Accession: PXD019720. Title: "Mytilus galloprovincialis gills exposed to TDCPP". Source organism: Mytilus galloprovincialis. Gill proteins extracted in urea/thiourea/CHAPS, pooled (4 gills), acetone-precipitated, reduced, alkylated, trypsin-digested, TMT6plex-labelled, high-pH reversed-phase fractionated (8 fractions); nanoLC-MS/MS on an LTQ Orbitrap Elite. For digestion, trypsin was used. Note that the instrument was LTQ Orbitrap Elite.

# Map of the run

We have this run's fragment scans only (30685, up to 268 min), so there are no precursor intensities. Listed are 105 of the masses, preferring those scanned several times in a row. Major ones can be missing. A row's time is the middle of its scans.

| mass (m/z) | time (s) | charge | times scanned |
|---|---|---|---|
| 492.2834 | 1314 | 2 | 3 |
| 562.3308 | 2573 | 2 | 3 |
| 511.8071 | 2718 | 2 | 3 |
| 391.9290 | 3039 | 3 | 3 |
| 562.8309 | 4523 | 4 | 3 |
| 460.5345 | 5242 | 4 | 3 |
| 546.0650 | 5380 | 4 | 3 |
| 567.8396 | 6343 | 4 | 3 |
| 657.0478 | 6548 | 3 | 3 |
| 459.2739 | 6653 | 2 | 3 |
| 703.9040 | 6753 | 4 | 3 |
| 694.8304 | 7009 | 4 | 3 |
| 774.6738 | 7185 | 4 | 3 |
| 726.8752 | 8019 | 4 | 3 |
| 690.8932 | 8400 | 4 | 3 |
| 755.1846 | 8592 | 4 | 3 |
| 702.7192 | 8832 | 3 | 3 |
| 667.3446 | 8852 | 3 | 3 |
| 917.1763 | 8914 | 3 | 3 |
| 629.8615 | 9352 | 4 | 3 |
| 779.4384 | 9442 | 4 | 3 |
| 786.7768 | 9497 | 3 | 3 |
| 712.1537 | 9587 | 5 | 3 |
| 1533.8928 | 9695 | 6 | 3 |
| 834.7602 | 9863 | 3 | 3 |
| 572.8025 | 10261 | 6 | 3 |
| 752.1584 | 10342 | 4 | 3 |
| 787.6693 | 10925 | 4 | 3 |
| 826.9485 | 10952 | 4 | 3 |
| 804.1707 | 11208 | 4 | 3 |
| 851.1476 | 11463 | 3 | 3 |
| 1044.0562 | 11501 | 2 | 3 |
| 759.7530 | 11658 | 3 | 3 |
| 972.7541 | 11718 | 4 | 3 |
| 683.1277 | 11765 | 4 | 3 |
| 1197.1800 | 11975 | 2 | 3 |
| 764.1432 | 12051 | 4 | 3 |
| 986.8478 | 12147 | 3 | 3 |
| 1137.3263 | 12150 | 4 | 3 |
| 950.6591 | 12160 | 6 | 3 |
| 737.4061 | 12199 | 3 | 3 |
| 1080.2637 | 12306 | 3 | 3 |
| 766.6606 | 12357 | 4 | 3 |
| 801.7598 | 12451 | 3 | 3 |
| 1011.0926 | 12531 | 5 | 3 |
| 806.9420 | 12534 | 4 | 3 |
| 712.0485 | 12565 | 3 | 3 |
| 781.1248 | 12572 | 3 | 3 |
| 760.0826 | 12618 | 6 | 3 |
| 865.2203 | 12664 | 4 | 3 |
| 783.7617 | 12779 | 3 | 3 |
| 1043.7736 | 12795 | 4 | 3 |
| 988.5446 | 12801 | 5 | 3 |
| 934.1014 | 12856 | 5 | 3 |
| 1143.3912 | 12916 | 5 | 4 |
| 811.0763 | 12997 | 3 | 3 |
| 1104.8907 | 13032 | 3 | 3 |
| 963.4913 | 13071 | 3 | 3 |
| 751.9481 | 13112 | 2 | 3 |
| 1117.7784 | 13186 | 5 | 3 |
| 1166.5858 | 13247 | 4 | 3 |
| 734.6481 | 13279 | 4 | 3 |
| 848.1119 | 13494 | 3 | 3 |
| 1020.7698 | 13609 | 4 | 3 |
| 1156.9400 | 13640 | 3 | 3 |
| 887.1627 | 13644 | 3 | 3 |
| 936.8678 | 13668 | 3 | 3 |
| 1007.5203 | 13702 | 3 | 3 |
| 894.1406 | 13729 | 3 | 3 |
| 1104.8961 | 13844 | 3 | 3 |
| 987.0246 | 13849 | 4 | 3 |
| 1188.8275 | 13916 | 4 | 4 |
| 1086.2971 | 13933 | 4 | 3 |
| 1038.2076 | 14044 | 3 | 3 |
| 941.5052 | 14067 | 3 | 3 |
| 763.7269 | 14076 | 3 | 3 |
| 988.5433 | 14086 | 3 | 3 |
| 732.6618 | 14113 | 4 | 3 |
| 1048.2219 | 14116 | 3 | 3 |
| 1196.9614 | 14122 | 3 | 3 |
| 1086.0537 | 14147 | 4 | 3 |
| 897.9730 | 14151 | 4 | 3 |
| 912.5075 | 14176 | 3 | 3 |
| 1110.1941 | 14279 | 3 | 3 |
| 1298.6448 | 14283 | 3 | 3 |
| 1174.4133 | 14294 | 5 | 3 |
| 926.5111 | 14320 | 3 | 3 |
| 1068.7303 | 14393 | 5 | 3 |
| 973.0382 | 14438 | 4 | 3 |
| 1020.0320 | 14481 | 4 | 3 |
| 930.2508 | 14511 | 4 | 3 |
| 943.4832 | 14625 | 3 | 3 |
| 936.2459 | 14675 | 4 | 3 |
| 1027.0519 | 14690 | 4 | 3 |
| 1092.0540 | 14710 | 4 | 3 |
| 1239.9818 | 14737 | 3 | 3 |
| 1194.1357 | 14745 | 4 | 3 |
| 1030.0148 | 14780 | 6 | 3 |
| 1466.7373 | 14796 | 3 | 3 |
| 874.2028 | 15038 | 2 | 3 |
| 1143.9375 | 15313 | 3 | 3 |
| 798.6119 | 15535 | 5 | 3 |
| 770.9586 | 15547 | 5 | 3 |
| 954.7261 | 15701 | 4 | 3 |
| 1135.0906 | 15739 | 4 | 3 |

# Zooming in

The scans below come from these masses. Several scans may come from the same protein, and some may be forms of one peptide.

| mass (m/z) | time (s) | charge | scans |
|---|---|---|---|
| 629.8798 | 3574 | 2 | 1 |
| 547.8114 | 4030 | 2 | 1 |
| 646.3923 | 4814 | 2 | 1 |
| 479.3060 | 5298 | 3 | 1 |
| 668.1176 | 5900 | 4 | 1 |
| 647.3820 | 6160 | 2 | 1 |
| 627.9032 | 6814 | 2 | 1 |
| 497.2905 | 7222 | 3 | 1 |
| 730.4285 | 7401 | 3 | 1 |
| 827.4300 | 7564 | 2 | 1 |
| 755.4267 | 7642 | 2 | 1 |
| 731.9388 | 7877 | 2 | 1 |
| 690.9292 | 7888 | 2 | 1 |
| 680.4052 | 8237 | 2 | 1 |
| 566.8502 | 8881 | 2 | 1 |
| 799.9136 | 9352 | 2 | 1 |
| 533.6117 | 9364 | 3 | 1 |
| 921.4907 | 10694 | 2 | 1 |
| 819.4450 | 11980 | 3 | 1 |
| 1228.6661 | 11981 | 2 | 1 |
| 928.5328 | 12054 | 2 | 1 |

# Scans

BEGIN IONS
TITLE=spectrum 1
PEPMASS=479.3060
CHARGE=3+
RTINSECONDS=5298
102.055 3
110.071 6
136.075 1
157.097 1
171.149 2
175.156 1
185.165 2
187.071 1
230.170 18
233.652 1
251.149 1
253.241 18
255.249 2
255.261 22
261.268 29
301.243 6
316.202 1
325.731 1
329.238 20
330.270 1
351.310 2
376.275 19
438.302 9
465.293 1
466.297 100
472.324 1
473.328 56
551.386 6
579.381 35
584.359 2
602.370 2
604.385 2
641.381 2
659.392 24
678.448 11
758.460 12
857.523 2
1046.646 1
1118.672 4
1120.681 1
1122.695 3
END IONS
Suggested sequence: (+229.16)-VHLVVGEPK(+229.16) 0.99
Assignments: 376.275 [y1] | 473.328 [y2] | 602.370 [y3] | 659.392 [y4] | 758.460 [y5] | 857.523 [y6] | 329.238 [b1] | 466.297 [b2] | 233.652 [b2²⁺] | 579.381 [b3] | 678.448 [b4] | 584.359 [y3-H2O] | 641.381 [y4-H2O] | 301.243 [a1] | 438.302 [a2] | 551.386 [a3] | 157.097 [VG internal] | 187.071 [GE internal] | 251.149 [HL internal] | 102.055 [imm E] | 110.071 [imm H] | 230.170 [intact tag]

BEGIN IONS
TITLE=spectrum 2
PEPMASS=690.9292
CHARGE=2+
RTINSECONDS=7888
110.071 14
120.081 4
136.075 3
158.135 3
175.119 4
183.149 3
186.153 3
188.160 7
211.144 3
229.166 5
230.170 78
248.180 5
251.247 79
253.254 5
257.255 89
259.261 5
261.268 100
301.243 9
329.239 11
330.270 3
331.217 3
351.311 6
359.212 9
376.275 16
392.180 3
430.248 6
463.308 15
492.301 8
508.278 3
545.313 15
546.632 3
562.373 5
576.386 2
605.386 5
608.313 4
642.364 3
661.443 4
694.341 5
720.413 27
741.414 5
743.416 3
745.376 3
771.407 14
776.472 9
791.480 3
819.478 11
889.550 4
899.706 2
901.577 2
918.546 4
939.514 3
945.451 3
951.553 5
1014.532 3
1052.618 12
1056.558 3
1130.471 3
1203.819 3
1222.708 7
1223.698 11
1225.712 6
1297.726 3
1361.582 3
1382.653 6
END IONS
Suggested sequence: (+229.16)-VYIDVVSK(+229.16) 0.99
Assignments: 376.275 [y1] | 463.308 [y2] | 562.373 [y3] | 661.443 [y4] | 776.472 [y5] | 889.550 [y6] | 1052.618 [y7] | 329.239 [b1] | 492.301 [b2] | 605.386 [b3] | 720.413 [b4] | 819.478 [b5] | 918.546 [b6] | 301.243 [a1] | 791.480 [a5] | 392.180 [YID internal] | 136.075 [imm Y] | 230.170 [intact tag]

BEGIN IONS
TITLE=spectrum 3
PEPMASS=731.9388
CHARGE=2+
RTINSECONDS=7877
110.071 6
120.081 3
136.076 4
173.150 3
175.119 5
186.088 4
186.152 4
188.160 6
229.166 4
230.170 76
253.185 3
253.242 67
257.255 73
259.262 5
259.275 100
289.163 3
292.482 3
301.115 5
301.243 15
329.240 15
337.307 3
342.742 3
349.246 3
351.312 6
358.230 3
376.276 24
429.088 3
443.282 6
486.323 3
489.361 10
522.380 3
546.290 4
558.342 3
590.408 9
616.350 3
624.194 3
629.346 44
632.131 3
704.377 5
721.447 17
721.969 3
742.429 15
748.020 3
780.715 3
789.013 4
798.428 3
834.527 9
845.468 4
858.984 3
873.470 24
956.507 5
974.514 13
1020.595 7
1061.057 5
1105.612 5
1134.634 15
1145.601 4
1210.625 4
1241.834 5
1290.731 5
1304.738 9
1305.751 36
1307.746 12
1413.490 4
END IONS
Suggested sequence: (+229.16)-VNADIMTIK(+229.16) 0.99
Assignments: 376.276 [y1] | 489.361 [y2] | 590.408 [y3] | 721.447 [y4] | 834.527 [y5] | 1020.595 [y7] | 1134.634 [y8] | 329.240 [b1] | 443.282 [b2] | 629.346 [b4] | 742.429 [b5] | 873.470 [b6] | 974.514 [b7] | 956.507 [b7-H2O] | 301.243 [a1] | 486.323 [a3] | 301.115 [NAD internal] | 230.170 [intact tag]

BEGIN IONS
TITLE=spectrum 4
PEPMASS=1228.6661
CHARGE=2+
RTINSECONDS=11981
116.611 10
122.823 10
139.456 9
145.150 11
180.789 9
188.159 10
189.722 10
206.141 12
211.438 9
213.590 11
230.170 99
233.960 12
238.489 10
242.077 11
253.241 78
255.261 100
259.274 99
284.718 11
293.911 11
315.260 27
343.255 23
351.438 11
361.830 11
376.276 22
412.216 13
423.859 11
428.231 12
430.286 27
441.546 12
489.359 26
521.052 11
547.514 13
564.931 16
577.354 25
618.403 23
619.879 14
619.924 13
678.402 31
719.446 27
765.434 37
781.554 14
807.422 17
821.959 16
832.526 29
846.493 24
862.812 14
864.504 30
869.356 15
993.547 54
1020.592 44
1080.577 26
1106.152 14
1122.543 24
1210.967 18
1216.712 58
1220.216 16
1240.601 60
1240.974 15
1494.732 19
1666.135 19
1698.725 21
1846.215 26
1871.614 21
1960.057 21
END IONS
Suggested sequence: (+229.16)-ISFTSVESC(+57.02)PVGMITELK(+229.16) 0.99
Assignments: 376.276 [y1] | 489.359 [y2] | 618.403 [y3] | 719.446 [y4] | 832.526 [y5] | 1020.592 [y7] | 1216.712 [y9] | 343.255 [b1] | 430.286 [b2] | 577.354 [b3] | 678.402 [b4] | 765.434 [b5] | 864.504 [b6] | 993.547 [b7] | 1080.577 [b8] | 1240.601 [b9] | 846.493 [b6-H2O] | 315.260 [a1] | 230.170 [intact tag]

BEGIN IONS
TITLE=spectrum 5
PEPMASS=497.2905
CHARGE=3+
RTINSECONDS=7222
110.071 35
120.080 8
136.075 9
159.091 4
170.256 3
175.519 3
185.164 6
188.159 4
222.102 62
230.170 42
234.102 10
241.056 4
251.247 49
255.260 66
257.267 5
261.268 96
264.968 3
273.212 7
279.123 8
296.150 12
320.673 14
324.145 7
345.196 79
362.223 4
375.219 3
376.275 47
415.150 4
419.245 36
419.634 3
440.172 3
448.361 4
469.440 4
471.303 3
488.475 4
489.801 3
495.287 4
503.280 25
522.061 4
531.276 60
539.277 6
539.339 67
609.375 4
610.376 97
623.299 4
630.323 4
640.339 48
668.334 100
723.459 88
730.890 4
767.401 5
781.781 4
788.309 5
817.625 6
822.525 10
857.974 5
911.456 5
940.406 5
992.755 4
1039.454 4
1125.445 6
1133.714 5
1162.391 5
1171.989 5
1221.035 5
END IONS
Suggested sequence: (+229.16)-DWHVLAYK(+229.16) 0.99
Assignments: 376.275 [y1] | 539.339 [y2] | 610.376 [y3] | 723.459 [y4] | 822.525 [y5] | 345.196 [b1] | 531.276 [b2] | 668.334 [b3] | 767.401 [b4] | 503.280 [a2] | 640.339 [a3] | 296.150 [WH-CO internal] | 324.145 [WH internal] | 110.071 [imm H] | 136.075 [imm Y] | 159.091 [imm W] | 230.170 [intact tag]

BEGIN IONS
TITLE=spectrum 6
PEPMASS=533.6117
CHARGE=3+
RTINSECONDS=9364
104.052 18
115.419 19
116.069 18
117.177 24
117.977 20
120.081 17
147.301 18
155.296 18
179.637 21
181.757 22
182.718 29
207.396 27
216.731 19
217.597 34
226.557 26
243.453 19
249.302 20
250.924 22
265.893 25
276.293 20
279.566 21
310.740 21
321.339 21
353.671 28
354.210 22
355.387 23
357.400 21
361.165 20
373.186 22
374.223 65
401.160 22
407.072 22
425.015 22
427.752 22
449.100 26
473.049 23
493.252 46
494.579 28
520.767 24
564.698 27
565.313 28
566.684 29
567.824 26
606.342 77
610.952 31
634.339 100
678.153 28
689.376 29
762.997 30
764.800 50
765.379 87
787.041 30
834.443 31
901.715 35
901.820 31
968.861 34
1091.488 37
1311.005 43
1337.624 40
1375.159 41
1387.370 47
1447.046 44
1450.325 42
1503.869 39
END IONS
Suggested sequence: (+229.16)-GSPYMVEIFGGGR 0.90
Assignments: 493.252 [y5] | 834.443 [y8] | 374.223 [b2] | 634.339 [b4] | 765.379 [b5] | 606.342 [a4] | 104.052 [imm M] | 120.081 [imm F]

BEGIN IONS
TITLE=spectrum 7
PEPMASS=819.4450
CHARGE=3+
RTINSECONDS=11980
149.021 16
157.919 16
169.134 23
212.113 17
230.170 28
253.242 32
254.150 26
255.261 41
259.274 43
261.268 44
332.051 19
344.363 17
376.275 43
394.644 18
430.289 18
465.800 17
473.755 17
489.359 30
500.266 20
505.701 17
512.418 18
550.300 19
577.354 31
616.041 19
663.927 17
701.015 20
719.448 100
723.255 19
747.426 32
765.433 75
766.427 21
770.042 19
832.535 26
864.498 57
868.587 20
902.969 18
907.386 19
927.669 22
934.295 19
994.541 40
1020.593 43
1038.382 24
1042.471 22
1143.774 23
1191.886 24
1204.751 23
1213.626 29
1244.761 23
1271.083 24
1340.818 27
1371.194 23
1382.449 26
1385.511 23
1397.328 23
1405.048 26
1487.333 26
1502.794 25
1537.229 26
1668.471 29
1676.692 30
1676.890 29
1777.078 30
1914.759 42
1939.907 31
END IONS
The same neutral mass as scan 4, at another charge and at about the same time. Shared peaks include scan 4's b3, b5, b6, y1, y2, y4, y5 and y7.
Suggested sequence: (+229.16)-ISFTSVESC(+57.02)PVGMITELK(+229.16) 0.99
Assignments: 376.275 [y1] | 489.359 [y2] | 719.448 [y4] | 832.535 [y5] | 1020.593 [y7] | 430.289 [b2] | 577.354 [b3] | 765.433 [b5] | 864.498 [b6] | 747.426 [b5-H2O] | 254.150 [PVG internal] | 230.170 [intact tag]

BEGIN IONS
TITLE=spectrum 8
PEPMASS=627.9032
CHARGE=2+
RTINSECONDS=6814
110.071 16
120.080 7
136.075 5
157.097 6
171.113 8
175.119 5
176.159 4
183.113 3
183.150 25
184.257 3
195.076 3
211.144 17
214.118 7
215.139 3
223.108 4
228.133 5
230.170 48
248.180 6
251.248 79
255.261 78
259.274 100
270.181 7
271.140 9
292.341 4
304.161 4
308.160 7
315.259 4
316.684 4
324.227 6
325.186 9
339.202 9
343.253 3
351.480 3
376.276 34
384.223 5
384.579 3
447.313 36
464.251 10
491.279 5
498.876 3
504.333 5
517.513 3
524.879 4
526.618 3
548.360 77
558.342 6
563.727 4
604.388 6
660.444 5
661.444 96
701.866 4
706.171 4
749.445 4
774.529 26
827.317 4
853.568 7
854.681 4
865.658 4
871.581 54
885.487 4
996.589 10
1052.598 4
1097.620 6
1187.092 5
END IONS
Suggested sequence: LGVNPILTAK(+229.16) 0.99
Assignments: 376.276 [y1] | 447.313 [y2] | 548.360 [y3] | 661.444 [y4] | 774.529 [y5] | 871.581 [y6] | 171.113 [b2] | 270.181 [b3] | 384.223 [b4] | 853.568 [y6-H2O] | 464.251 [b5-NH3] | 271.140 [GVN internal] | 324.227 [PIL internal] | 325.186 [NPI internal] | 230.170 [intact tag]

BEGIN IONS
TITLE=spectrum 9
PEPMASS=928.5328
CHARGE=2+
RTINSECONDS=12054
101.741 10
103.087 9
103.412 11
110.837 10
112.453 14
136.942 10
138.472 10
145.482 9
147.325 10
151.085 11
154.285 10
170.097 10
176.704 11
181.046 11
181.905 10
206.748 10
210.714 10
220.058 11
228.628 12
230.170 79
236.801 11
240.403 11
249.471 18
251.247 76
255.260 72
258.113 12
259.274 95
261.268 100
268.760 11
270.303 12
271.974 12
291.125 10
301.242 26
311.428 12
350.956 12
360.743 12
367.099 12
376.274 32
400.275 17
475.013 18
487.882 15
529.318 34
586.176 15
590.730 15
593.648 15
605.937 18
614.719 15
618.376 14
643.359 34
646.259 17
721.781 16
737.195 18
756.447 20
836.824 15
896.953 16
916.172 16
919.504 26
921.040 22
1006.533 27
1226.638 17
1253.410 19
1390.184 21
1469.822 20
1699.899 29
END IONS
Suggested sequence: (+229.16)-VAENLYSFLVDK(+229.16) 0.99
Assignments: 376.274 [y1] | 400.275 [b2] | 529.318 [b3] | 643.359 [b4] | 756.447 [b5] | 919.504 [b6] | 1006.533 [b7] | 301.242 [a1] | 230.170 [intact tag]

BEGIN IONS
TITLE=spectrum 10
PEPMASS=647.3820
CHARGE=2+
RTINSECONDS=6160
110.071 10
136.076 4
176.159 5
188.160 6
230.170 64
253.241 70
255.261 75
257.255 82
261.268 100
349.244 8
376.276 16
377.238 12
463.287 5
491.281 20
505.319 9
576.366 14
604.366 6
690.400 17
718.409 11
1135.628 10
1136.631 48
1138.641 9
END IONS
Suggested sequence: (+229.16)-FNINAEK(+229.16) 0.99
Assignments: 376.276 [y1] | 505.319 [y2] | 690.400 [y4] | 377.238 [b1] | 491.281 [b2] | 604.366 [b3] | 718.409 [b4] | 349.244 [a1] | 463.287 [a2] | 230.170 [intact tag]

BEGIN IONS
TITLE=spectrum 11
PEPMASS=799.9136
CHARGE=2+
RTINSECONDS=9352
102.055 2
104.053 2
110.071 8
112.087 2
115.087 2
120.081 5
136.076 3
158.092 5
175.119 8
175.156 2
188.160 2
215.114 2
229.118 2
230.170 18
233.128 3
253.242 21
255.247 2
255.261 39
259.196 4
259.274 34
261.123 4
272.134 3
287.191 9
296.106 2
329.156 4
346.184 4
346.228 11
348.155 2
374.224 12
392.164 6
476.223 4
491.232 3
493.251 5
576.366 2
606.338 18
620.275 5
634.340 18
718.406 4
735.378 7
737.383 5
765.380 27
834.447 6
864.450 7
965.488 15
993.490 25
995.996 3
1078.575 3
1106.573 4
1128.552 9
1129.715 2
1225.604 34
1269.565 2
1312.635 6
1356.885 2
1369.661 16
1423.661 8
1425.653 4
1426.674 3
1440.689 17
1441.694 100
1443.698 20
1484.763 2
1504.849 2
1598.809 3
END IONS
Same neutral mass as scan 6, at another charge and at about the same time. The peaks in common include that scan's b2, b4, b5, y5 and y8.
Suggested sequence: (+229.16)-GSPYMVEIFGGGR 0.99
Assignments: 175.119 [y1] | 346.184 [y4] | 493.251 [y5] | 606.338 [y6] | 735.378 [y7] | 834.447 [y8] | 965.488 [y9] | 1128.552 [y10] | 1225.604 [y11] | 1312.635 [y12] | 287.191 [b1] | 374.224 [b2] | 634.340 [b4] | 765.380 [b5] | 864.450 [b6] | 993.490 [b7] | 1106.573 [b8] | 158.092 [y1-NH3] | 215.114 [y2-NH3] | 272.134 [y3-NH3] | 329.156 [y4-NH3] | 476.223 [y5-NH3] | 259.196 [a1] | 346.228 [a2] | 737.383 [a5] | 1078.575 [a8] | 1598.809 [prec] | 229.118 [VE internal] | 233.128 [PY-CO internal] | 261.123 [PY internal] | 348.155 [SPY internal] | 392.164 [PYM internal] | 491.232 [PYMV internal] | 620.275 [PYMVE internal] | 102.055 [imm E] | 104.053 [imm M] | 112.087 [imm R-NH3] | 120.081 [imm F] | 136.076 [imm Y] | 230.170 [intact tag]

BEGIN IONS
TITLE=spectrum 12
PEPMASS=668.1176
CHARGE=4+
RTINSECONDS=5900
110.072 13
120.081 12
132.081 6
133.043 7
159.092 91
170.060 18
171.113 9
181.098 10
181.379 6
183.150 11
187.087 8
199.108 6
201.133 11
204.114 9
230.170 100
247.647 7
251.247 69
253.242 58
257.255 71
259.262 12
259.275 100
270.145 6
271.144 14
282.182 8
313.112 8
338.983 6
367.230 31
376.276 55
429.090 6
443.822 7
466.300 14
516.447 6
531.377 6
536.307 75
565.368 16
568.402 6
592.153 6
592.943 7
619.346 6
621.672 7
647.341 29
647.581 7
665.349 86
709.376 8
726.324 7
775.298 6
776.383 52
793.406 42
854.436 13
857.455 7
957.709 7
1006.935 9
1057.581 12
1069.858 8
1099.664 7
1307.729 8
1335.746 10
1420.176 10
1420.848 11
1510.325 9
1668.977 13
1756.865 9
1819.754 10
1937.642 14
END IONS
Suggested sequence: (+229.16)-HVVC(+57.02)EK(+229.16)PLAPTWQEC(+57.02)K(+229.16) 0.99
Assignments: 376.276 [y1] | 536.307 [y2] | 665.349 [y3] | 793.406 [y4] | 367.230 [b1] | 466.300 [b2] | 565.368 [b3] | 854.436 [b5] | 647.341 [y3-H2O] | 776.383 [y4-NH3] | 270.145 [APT internal] | 282.182 [PLA internal] | 568.402 [K(+229.16)PL internal] | 110.072 [imm H] | 133.043 [imm C(cam)] | 159.092 [imm W] | 230.170 [intact tag]

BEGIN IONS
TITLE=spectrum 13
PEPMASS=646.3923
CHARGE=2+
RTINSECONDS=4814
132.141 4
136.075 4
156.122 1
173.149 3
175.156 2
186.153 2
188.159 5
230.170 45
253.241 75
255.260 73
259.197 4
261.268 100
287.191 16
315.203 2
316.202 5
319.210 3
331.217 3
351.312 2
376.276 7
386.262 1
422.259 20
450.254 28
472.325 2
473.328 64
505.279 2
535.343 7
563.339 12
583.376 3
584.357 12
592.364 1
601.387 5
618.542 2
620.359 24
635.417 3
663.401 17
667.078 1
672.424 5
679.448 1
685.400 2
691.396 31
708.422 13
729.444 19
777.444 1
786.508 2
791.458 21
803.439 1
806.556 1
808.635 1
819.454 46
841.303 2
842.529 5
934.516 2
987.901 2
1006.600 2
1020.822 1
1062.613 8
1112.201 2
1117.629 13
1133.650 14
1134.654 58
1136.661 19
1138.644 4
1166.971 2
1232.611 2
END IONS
Suggested sequence: (+229.16)-GYLGAQPK(+229.16) 0.99
Assignments: 376.276 [y1] | 473.328 [y2] | 601.387 [y3] | 672.424 [y4] | 729.444 [y5] | 842.529 [y6] | 287.191 [b1] | 450.254 [b2] | 563.339 [b3] | 620.359 [b4] | 691.396 [b5] | 819.454 [b6] | 583.376 [y3-H2O] | 584.357 [y3-NH3] | 259.197 [a1] | 422.259 [a2] | 535.343 [a3] | 592.364 [a4] | 663.401 [a5] | 791.458 [a6] | 136.075 [imm Y] | 230.170 [intact tag]

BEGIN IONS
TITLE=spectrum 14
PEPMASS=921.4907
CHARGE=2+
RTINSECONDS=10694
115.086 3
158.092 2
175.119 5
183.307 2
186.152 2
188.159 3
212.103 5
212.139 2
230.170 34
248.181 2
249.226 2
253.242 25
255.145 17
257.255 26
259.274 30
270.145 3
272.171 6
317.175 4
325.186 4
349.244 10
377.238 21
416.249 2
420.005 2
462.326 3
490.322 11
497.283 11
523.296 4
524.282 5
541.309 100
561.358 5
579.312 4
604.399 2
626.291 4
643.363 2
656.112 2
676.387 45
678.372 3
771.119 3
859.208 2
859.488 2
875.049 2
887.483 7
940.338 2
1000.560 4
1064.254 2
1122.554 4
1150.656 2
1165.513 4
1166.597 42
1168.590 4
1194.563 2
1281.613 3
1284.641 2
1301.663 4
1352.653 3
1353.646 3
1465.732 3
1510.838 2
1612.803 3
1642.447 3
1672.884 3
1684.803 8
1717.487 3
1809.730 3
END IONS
Suggested sequence: (+229.16)-FIADPNLWDPATPR 0.99
Assignments: 175.119 [y1] | 272.171 [y2] | 541.309 [y5] | 1166.597 [y10] | 1281.613 [y11] | 1352.653 [y12] | 1465.732 [y13] | 377.238 [b1] | 490.322 [b2] | 561.358 [b3] | 676.387 [b4] | 887.483 [b6] | 1000.560 [b7] | 1301.663 [b9] | 158.092 [y1-NH3] | 255.145 [y2-NH3] | 523.296 [y5-H2O] | 524.282 [y5-NH3] | 1284.641 [b9-NH3] | 349.244 [a1] | 462.326 [a2] | 859.488 [a6] | 212.103 [PN internal] | 270.145 [PAT internal] | 325.186 [PNL internal] | 626.291 [PNLWD internal] | 230.170 [intact tag] | 1353.646 [y12 13C]

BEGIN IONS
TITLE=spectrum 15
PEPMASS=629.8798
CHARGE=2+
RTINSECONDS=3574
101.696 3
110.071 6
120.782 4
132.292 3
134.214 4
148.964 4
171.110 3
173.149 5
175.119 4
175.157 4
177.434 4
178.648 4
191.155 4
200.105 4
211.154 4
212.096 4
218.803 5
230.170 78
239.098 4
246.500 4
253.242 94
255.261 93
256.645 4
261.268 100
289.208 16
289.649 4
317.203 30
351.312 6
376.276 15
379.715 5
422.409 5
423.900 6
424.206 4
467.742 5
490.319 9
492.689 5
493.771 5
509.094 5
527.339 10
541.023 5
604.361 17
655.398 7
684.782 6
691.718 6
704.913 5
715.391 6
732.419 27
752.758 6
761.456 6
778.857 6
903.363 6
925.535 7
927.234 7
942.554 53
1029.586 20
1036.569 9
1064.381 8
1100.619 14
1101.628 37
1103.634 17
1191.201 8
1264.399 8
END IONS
Suggested sequence: (+229.16)-SPLQNNK(+229.16) 0.60 or something else 0.40
Assignments: 376.276 [y1] | 490.319 [y2] | 604.361 [y3] | 732.419 [y4] | 942.554 [y6] | 317.203 [b1] | 527.339 [b3] | 655.398 [b4] | 715.391 [y4-NH3] | 925.535 [y6-NH3] | 289.208 [a1] | 230.170 [intact tag]

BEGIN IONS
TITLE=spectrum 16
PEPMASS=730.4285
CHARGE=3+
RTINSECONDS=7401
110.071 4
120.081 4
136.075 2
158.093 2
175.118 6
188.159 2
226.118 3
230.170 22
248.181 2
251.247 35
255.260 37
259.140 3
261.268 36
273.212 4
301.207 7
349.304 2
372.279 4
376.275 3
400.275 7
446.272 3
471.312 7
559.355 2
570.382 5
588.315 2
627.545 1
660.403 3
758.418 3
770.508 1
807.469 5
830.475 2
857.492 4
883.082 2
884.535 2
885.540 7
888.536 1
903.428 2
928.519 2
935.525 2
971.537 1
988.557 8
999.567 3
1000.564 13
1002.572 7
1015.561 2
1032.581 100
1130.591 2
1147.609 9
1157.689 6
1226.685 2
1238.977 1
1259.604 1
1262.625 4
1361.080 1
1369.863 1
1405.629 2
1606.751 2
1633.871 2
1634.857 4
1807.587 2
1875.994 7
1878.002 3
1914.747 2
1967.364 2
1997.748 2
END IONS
Suggested sequence: (+229.16)-AVAVK(+229.16)DDPQFTIAVTR 0.99
Assignments: 175.118 [y1] | 446.272 [y4] | 559.355 [y5] | 660.403 [y6] | 807.469 [y7] | 935.525 [y8] | 1032.581 [y9] | 1147.609 [y10] | 1262.625 [y11] | 301.207 [b1] | 400.275 [b2] | 471.312 [b3] | 570.382 [b4] | 1157.689 [b7] | 158.093 [y1-NH3] | 259.140 [y2-NH3] | 1015.561 [y9-NH3] | 1130.591 [y10-NH3] | 999.567 [b15-NH3²⁺] | 273.212 [a1] | 372.279 [a2] | 226.118 [PQ internal] | 588.315 [K(+229.16)DD internal] | 120.081 [imm F] | 230.170 [intact tag]

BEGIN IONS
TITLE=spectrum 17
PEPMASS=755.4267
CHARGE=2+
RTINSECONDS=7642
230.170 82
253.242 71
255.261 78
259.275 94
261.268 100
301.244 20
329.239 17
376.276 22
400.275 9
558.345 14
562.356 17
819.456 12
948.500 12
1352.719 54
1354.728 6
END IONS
Suggested sequence: (+229.16)-VAGTFNEWK(+229.16) 0.99
Assignments: 376.276 [y1] | 562.356 [y2] | 329.239 [b1] | 400.275 [b2] | 558.345 [b4] | 819.456 [b6] | 948.500 [b7] | 301.244 [a1] | 230.170 [intact tag]

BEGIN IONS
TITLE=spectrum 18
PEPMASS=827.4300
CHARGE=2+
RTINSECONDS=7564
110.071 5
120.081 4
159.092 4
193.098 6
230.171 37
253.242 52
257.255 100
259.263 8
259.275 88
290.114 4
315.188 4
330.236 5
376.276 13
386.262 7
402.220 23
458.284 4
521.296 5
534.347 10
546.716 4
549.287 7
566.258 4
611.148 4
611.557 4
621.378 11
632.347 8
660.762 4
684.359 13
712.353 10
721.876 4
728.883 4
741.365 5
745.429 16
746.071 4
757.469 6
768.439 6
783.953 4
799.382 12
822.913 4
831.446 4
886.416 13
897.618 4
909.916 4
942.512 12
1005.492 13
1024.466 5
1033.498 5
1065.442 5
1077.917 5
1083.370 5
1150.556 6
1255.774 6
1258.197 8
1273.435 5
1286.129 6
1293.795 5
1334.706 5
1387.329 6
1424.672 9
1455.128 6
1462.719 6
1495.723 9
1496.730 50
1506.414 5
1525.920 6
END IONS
Suggested sequence: (+229.16)-GDFYSSFSGTK(+229.16) 0.99
Assignments: 376.276 [y1] | 534.347 [y3] | 621.378 [y4] | 768.439 [y5] | 942.512 [y7] | 402.220 [b2] | 549.287 [b3] | 712.353 [b4] | 799.382 [b5] | 886.416 [b6] | 1033.498 [b7] | 521.296 [a3] | 684.359 [a4] | 1005.492 [a7] | 120.081 [imm F] | 230.171 [intact tag]

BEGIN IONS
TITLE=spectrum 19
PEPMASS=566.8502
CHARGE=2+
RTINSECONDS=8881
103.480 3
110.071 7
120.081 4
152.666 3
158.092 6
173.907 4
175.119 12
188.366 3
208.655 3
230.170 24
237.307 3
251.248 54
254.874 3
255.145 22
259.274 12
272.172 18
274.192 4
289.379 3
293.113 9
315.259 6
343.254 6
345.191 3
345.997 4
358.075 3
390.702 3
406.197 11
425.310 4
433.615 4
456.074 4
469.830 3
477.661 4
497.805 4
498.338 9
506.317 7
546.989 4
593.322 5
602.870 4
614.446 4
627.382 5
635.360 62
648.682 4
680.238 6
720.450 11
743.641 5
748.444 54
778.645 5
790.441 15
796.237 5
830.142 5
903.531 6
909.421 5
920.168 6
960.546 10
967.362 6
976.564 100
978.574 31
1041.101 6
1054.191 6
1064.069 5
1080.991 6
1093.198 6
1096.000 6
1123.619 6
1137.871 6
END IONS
Suggested sequence: (+229.16)-LYELIPR 0.99
Assignments: 175.119 [y1] | 272.172 [y2] | 498.338 [y4] | 627.382 [y5] | 790.441 [y6] | 343.254 [b1] | 506.317 [b2] | 635.360 [b3] | 748.444 [b4] | 158.092 [y1-NH3] | 255.145 [y2-NH3] | 315.259 [a1] | 720.450 [a4] | 406.197 [YEL internal] | 230.170 [intact tag]

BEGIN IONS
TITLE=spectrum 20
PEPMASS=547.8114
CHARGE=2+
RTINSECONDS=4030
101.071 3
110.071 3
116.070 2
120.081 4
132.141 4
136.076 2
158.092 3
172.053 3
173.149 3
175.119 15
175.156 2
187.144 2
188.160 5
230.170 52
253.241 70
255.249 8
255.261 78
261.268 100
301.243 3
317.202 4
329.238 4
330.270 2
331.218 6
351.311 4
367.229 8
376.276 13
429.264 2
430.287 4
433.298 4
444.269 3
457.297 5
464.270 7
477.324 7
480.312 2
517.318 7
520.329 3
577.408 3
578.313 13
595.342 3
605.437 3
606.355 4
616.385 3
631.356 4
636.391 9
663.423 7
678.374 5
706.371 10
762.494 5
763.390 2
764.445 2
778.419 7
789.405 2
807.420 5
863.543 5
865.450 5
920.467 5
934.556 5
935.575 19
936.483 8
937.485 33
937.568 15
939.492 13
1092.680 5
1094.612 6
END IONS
Suggested sequence: (+229.16)-SFNQTLR 0.90
Assignments: 175.119 [y1] | 631.356 [y5] | 778.419 [y6] | 317.202 [b1] | 464.270 [b2] | 578.313 [b3] | 706.371 [b4] | 807.420 [b5] | 158.092 [y1-NH3] | 789.405 [b5-H2O] | 678.374 [a4] | 1094.612 [prec] | 101.071 [imm Q] | 120.081 [imm F] | 230.170 [intact tag]

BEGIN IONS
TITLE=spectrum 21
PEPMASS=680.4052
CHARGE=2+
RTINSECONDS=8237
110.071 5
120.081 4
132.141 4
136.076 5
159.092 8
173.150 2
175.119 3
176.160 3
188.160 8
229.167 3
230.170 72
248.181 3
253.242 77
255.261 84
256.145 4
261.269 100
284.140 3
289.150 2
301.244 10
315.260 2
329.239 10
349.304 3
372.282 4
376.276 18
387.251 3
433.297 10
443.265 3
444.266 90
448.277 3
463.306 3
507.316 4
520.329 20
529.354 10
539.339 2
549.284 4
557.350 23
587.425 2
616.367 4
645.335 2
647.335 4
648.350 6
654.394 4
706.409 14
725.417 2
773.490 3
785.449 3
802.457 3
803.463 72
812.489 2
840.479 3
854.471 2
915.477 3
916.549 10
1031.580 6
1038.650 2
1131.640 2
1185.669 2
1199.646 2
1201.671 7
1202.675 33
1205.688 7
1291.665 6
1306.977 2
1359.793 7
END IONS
Suggested sequence: (+229.16)-VDIPWSGK(+229.16) 0.99
Assignments: 376.276 [y1] | 433.297 [y2] | 520.329 [y3] | 706.409 [y4] | 803.463 [y5] | 916.549 [y6] | 1031.580 [y7] | 329.239 [b1] | 444.266 [b2] | 557.350 [b3] | 840.479 [b5] | 785.449 [y5-H2O] | 539.339 [b3-H2O] | 301.244 [a1] | 529.354 [a3] | 812.489 [a5] | 159.092 [imm W] | 230.170 [intact tag]

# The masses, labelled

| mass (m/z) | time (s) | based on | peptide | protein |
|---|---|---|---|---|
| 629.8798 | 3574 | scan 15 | (+229.16)-SPLQNNK(+229.16) (uncertain) | Vitellogenin domain-containing protein (A0A8B6HLJ4), if the peptide is right |
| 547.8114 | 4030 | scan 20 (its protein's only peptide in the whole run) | (+229.16)-SFNQTLR | FAS-associated factor 2 (A0A8B6F1Y8) (rests on one peptide) |
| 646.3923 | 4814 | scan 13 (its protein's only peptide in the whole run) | (+229.16)-GYLGAQPK(+229.16) | KY-like immunoglobulin-like domain-containing protein (A0A8B6CNV4) (rests on one peptide) |
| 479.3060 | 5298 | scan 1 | (+229.16)-VHLVVGEPK(+229.16) | Filamin (A0A8B6DL76) |
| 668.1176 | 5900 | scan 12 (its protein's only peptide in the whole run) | (+229.16)-HVVC(+57.02)EK(+229.16)PLAPTWQEC(+57.02)K(+229.16) | Trans-1,2-dihydrobenzene-1,2-diol dehydrogenase (A0A8B6GTY8) (rests on one peptide) |
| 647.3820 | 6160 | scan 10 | (+229.16)-FNINAEK(+229.16) | Filamin (A0A8B6DL76) |
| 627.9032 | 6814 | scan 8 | LGVNPILTAK(+229.16) | Filamin (A0A8B6DL76) |
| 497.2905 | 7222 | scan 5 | (+229.16)-DWHVLAYK(+229.16) | Uncharacterized protein (A0A8B6GZK4) |
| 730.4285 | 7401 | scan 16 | (+229.16)-AVAVK(+229.16)DDPQFTIAVTR | DUF4200 domain-containing protein (A0A8B6DXH9) |
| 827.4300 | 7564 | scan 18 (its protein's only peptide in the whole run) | (+229.16)-GDFYSSFSGTK(+229.16) | C1q domain-containing protein (A0A8B6HHS6) (rests on one peptide) |
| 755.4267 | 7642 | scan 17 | (+229.16)-VAGTFNEWK(+229.16) | 5'-AMP-activated protein kinase subunit beta-1 (A0A8B6BQ82) |
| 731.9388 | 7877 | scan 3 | (+229.16)-VNADIMTIK(+229.16) | DUF4200 domain-containing protein (A0A8B6DXH9) |
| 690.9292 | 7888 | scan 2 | (+229.16)-VYIDVVSK(+229.16) | Vitellogenin domain-containing protein (A0A8B6HLJ4) |
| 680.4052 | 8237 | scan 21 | (+229.16)-VDIPWSGK(+229.16) | Doublecortin domain-containing protein (A0A8B6DSZ8) |
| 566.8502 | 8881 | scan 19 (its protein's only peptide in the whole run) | (+229.16)-LYELIPR | Transmembrane protein 173 (A0A8B6HQN2) (rests on one peptide) |
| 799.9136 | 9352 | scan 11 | (+229.16)-GSPYMVEIFGGGR | Filamin (A0A8B6DL76) |
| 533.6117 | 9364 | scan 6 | (+229.16)-GSPYMVEIFGGGR | Filamin (A0A8B6DL76) |
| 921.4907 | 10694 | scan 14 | (+229.16)-FIADPNLWDPATPR | Doublecortin domain-containing protein (A0A8B6DSZ8) |
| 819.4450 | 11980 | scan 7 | (+229.16)-ISFTSVESC(+57.02)PVGMITELK(+229.16) | Filamin (A0A8B6DL76) |
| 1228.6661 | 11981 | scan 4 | (+229.16)-ISFTSVESC(+57.02)PVGMITELK(+229.16) | Filamin (A0A8B6DL76) |
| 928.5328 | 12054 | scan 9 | (+229.16)-VAENLYSFLVDK(+229.16) | Uncharacterized protein (A0A8B6GZK4) |

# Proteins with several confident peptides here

- Scans 1, 4, 6, 7, 8, 10 and 11: 5 peptides of Filamin (MGAL_10B000650, A0A8B6DL76). These scans cover residues 304-313, 437-454, 602-614, 723-729 and 1655-1663 of its 2050 residues.
- Scans 3 and 16: 2 peptides of DUF4200 domain-containing protein (MGAL_10B056107, A0A8B6DXH9). These scans cover residues 123-138 and 234-242 of its 581 residues.
- Scans 5 and 9: 2 peptides of Uncharacterized protein (MGAL_10B029697, A0A8B6GZK4). These scans cover residues 283-294 and 299-306 of its 434 residues.
- Scans 14 and 21: 2 peptides of Doublecortin domain-containing protein (MGAL_10B029054, A0A8B6DSZ8). These scans cover residues 109-122 and 760-767 of its 893 residues.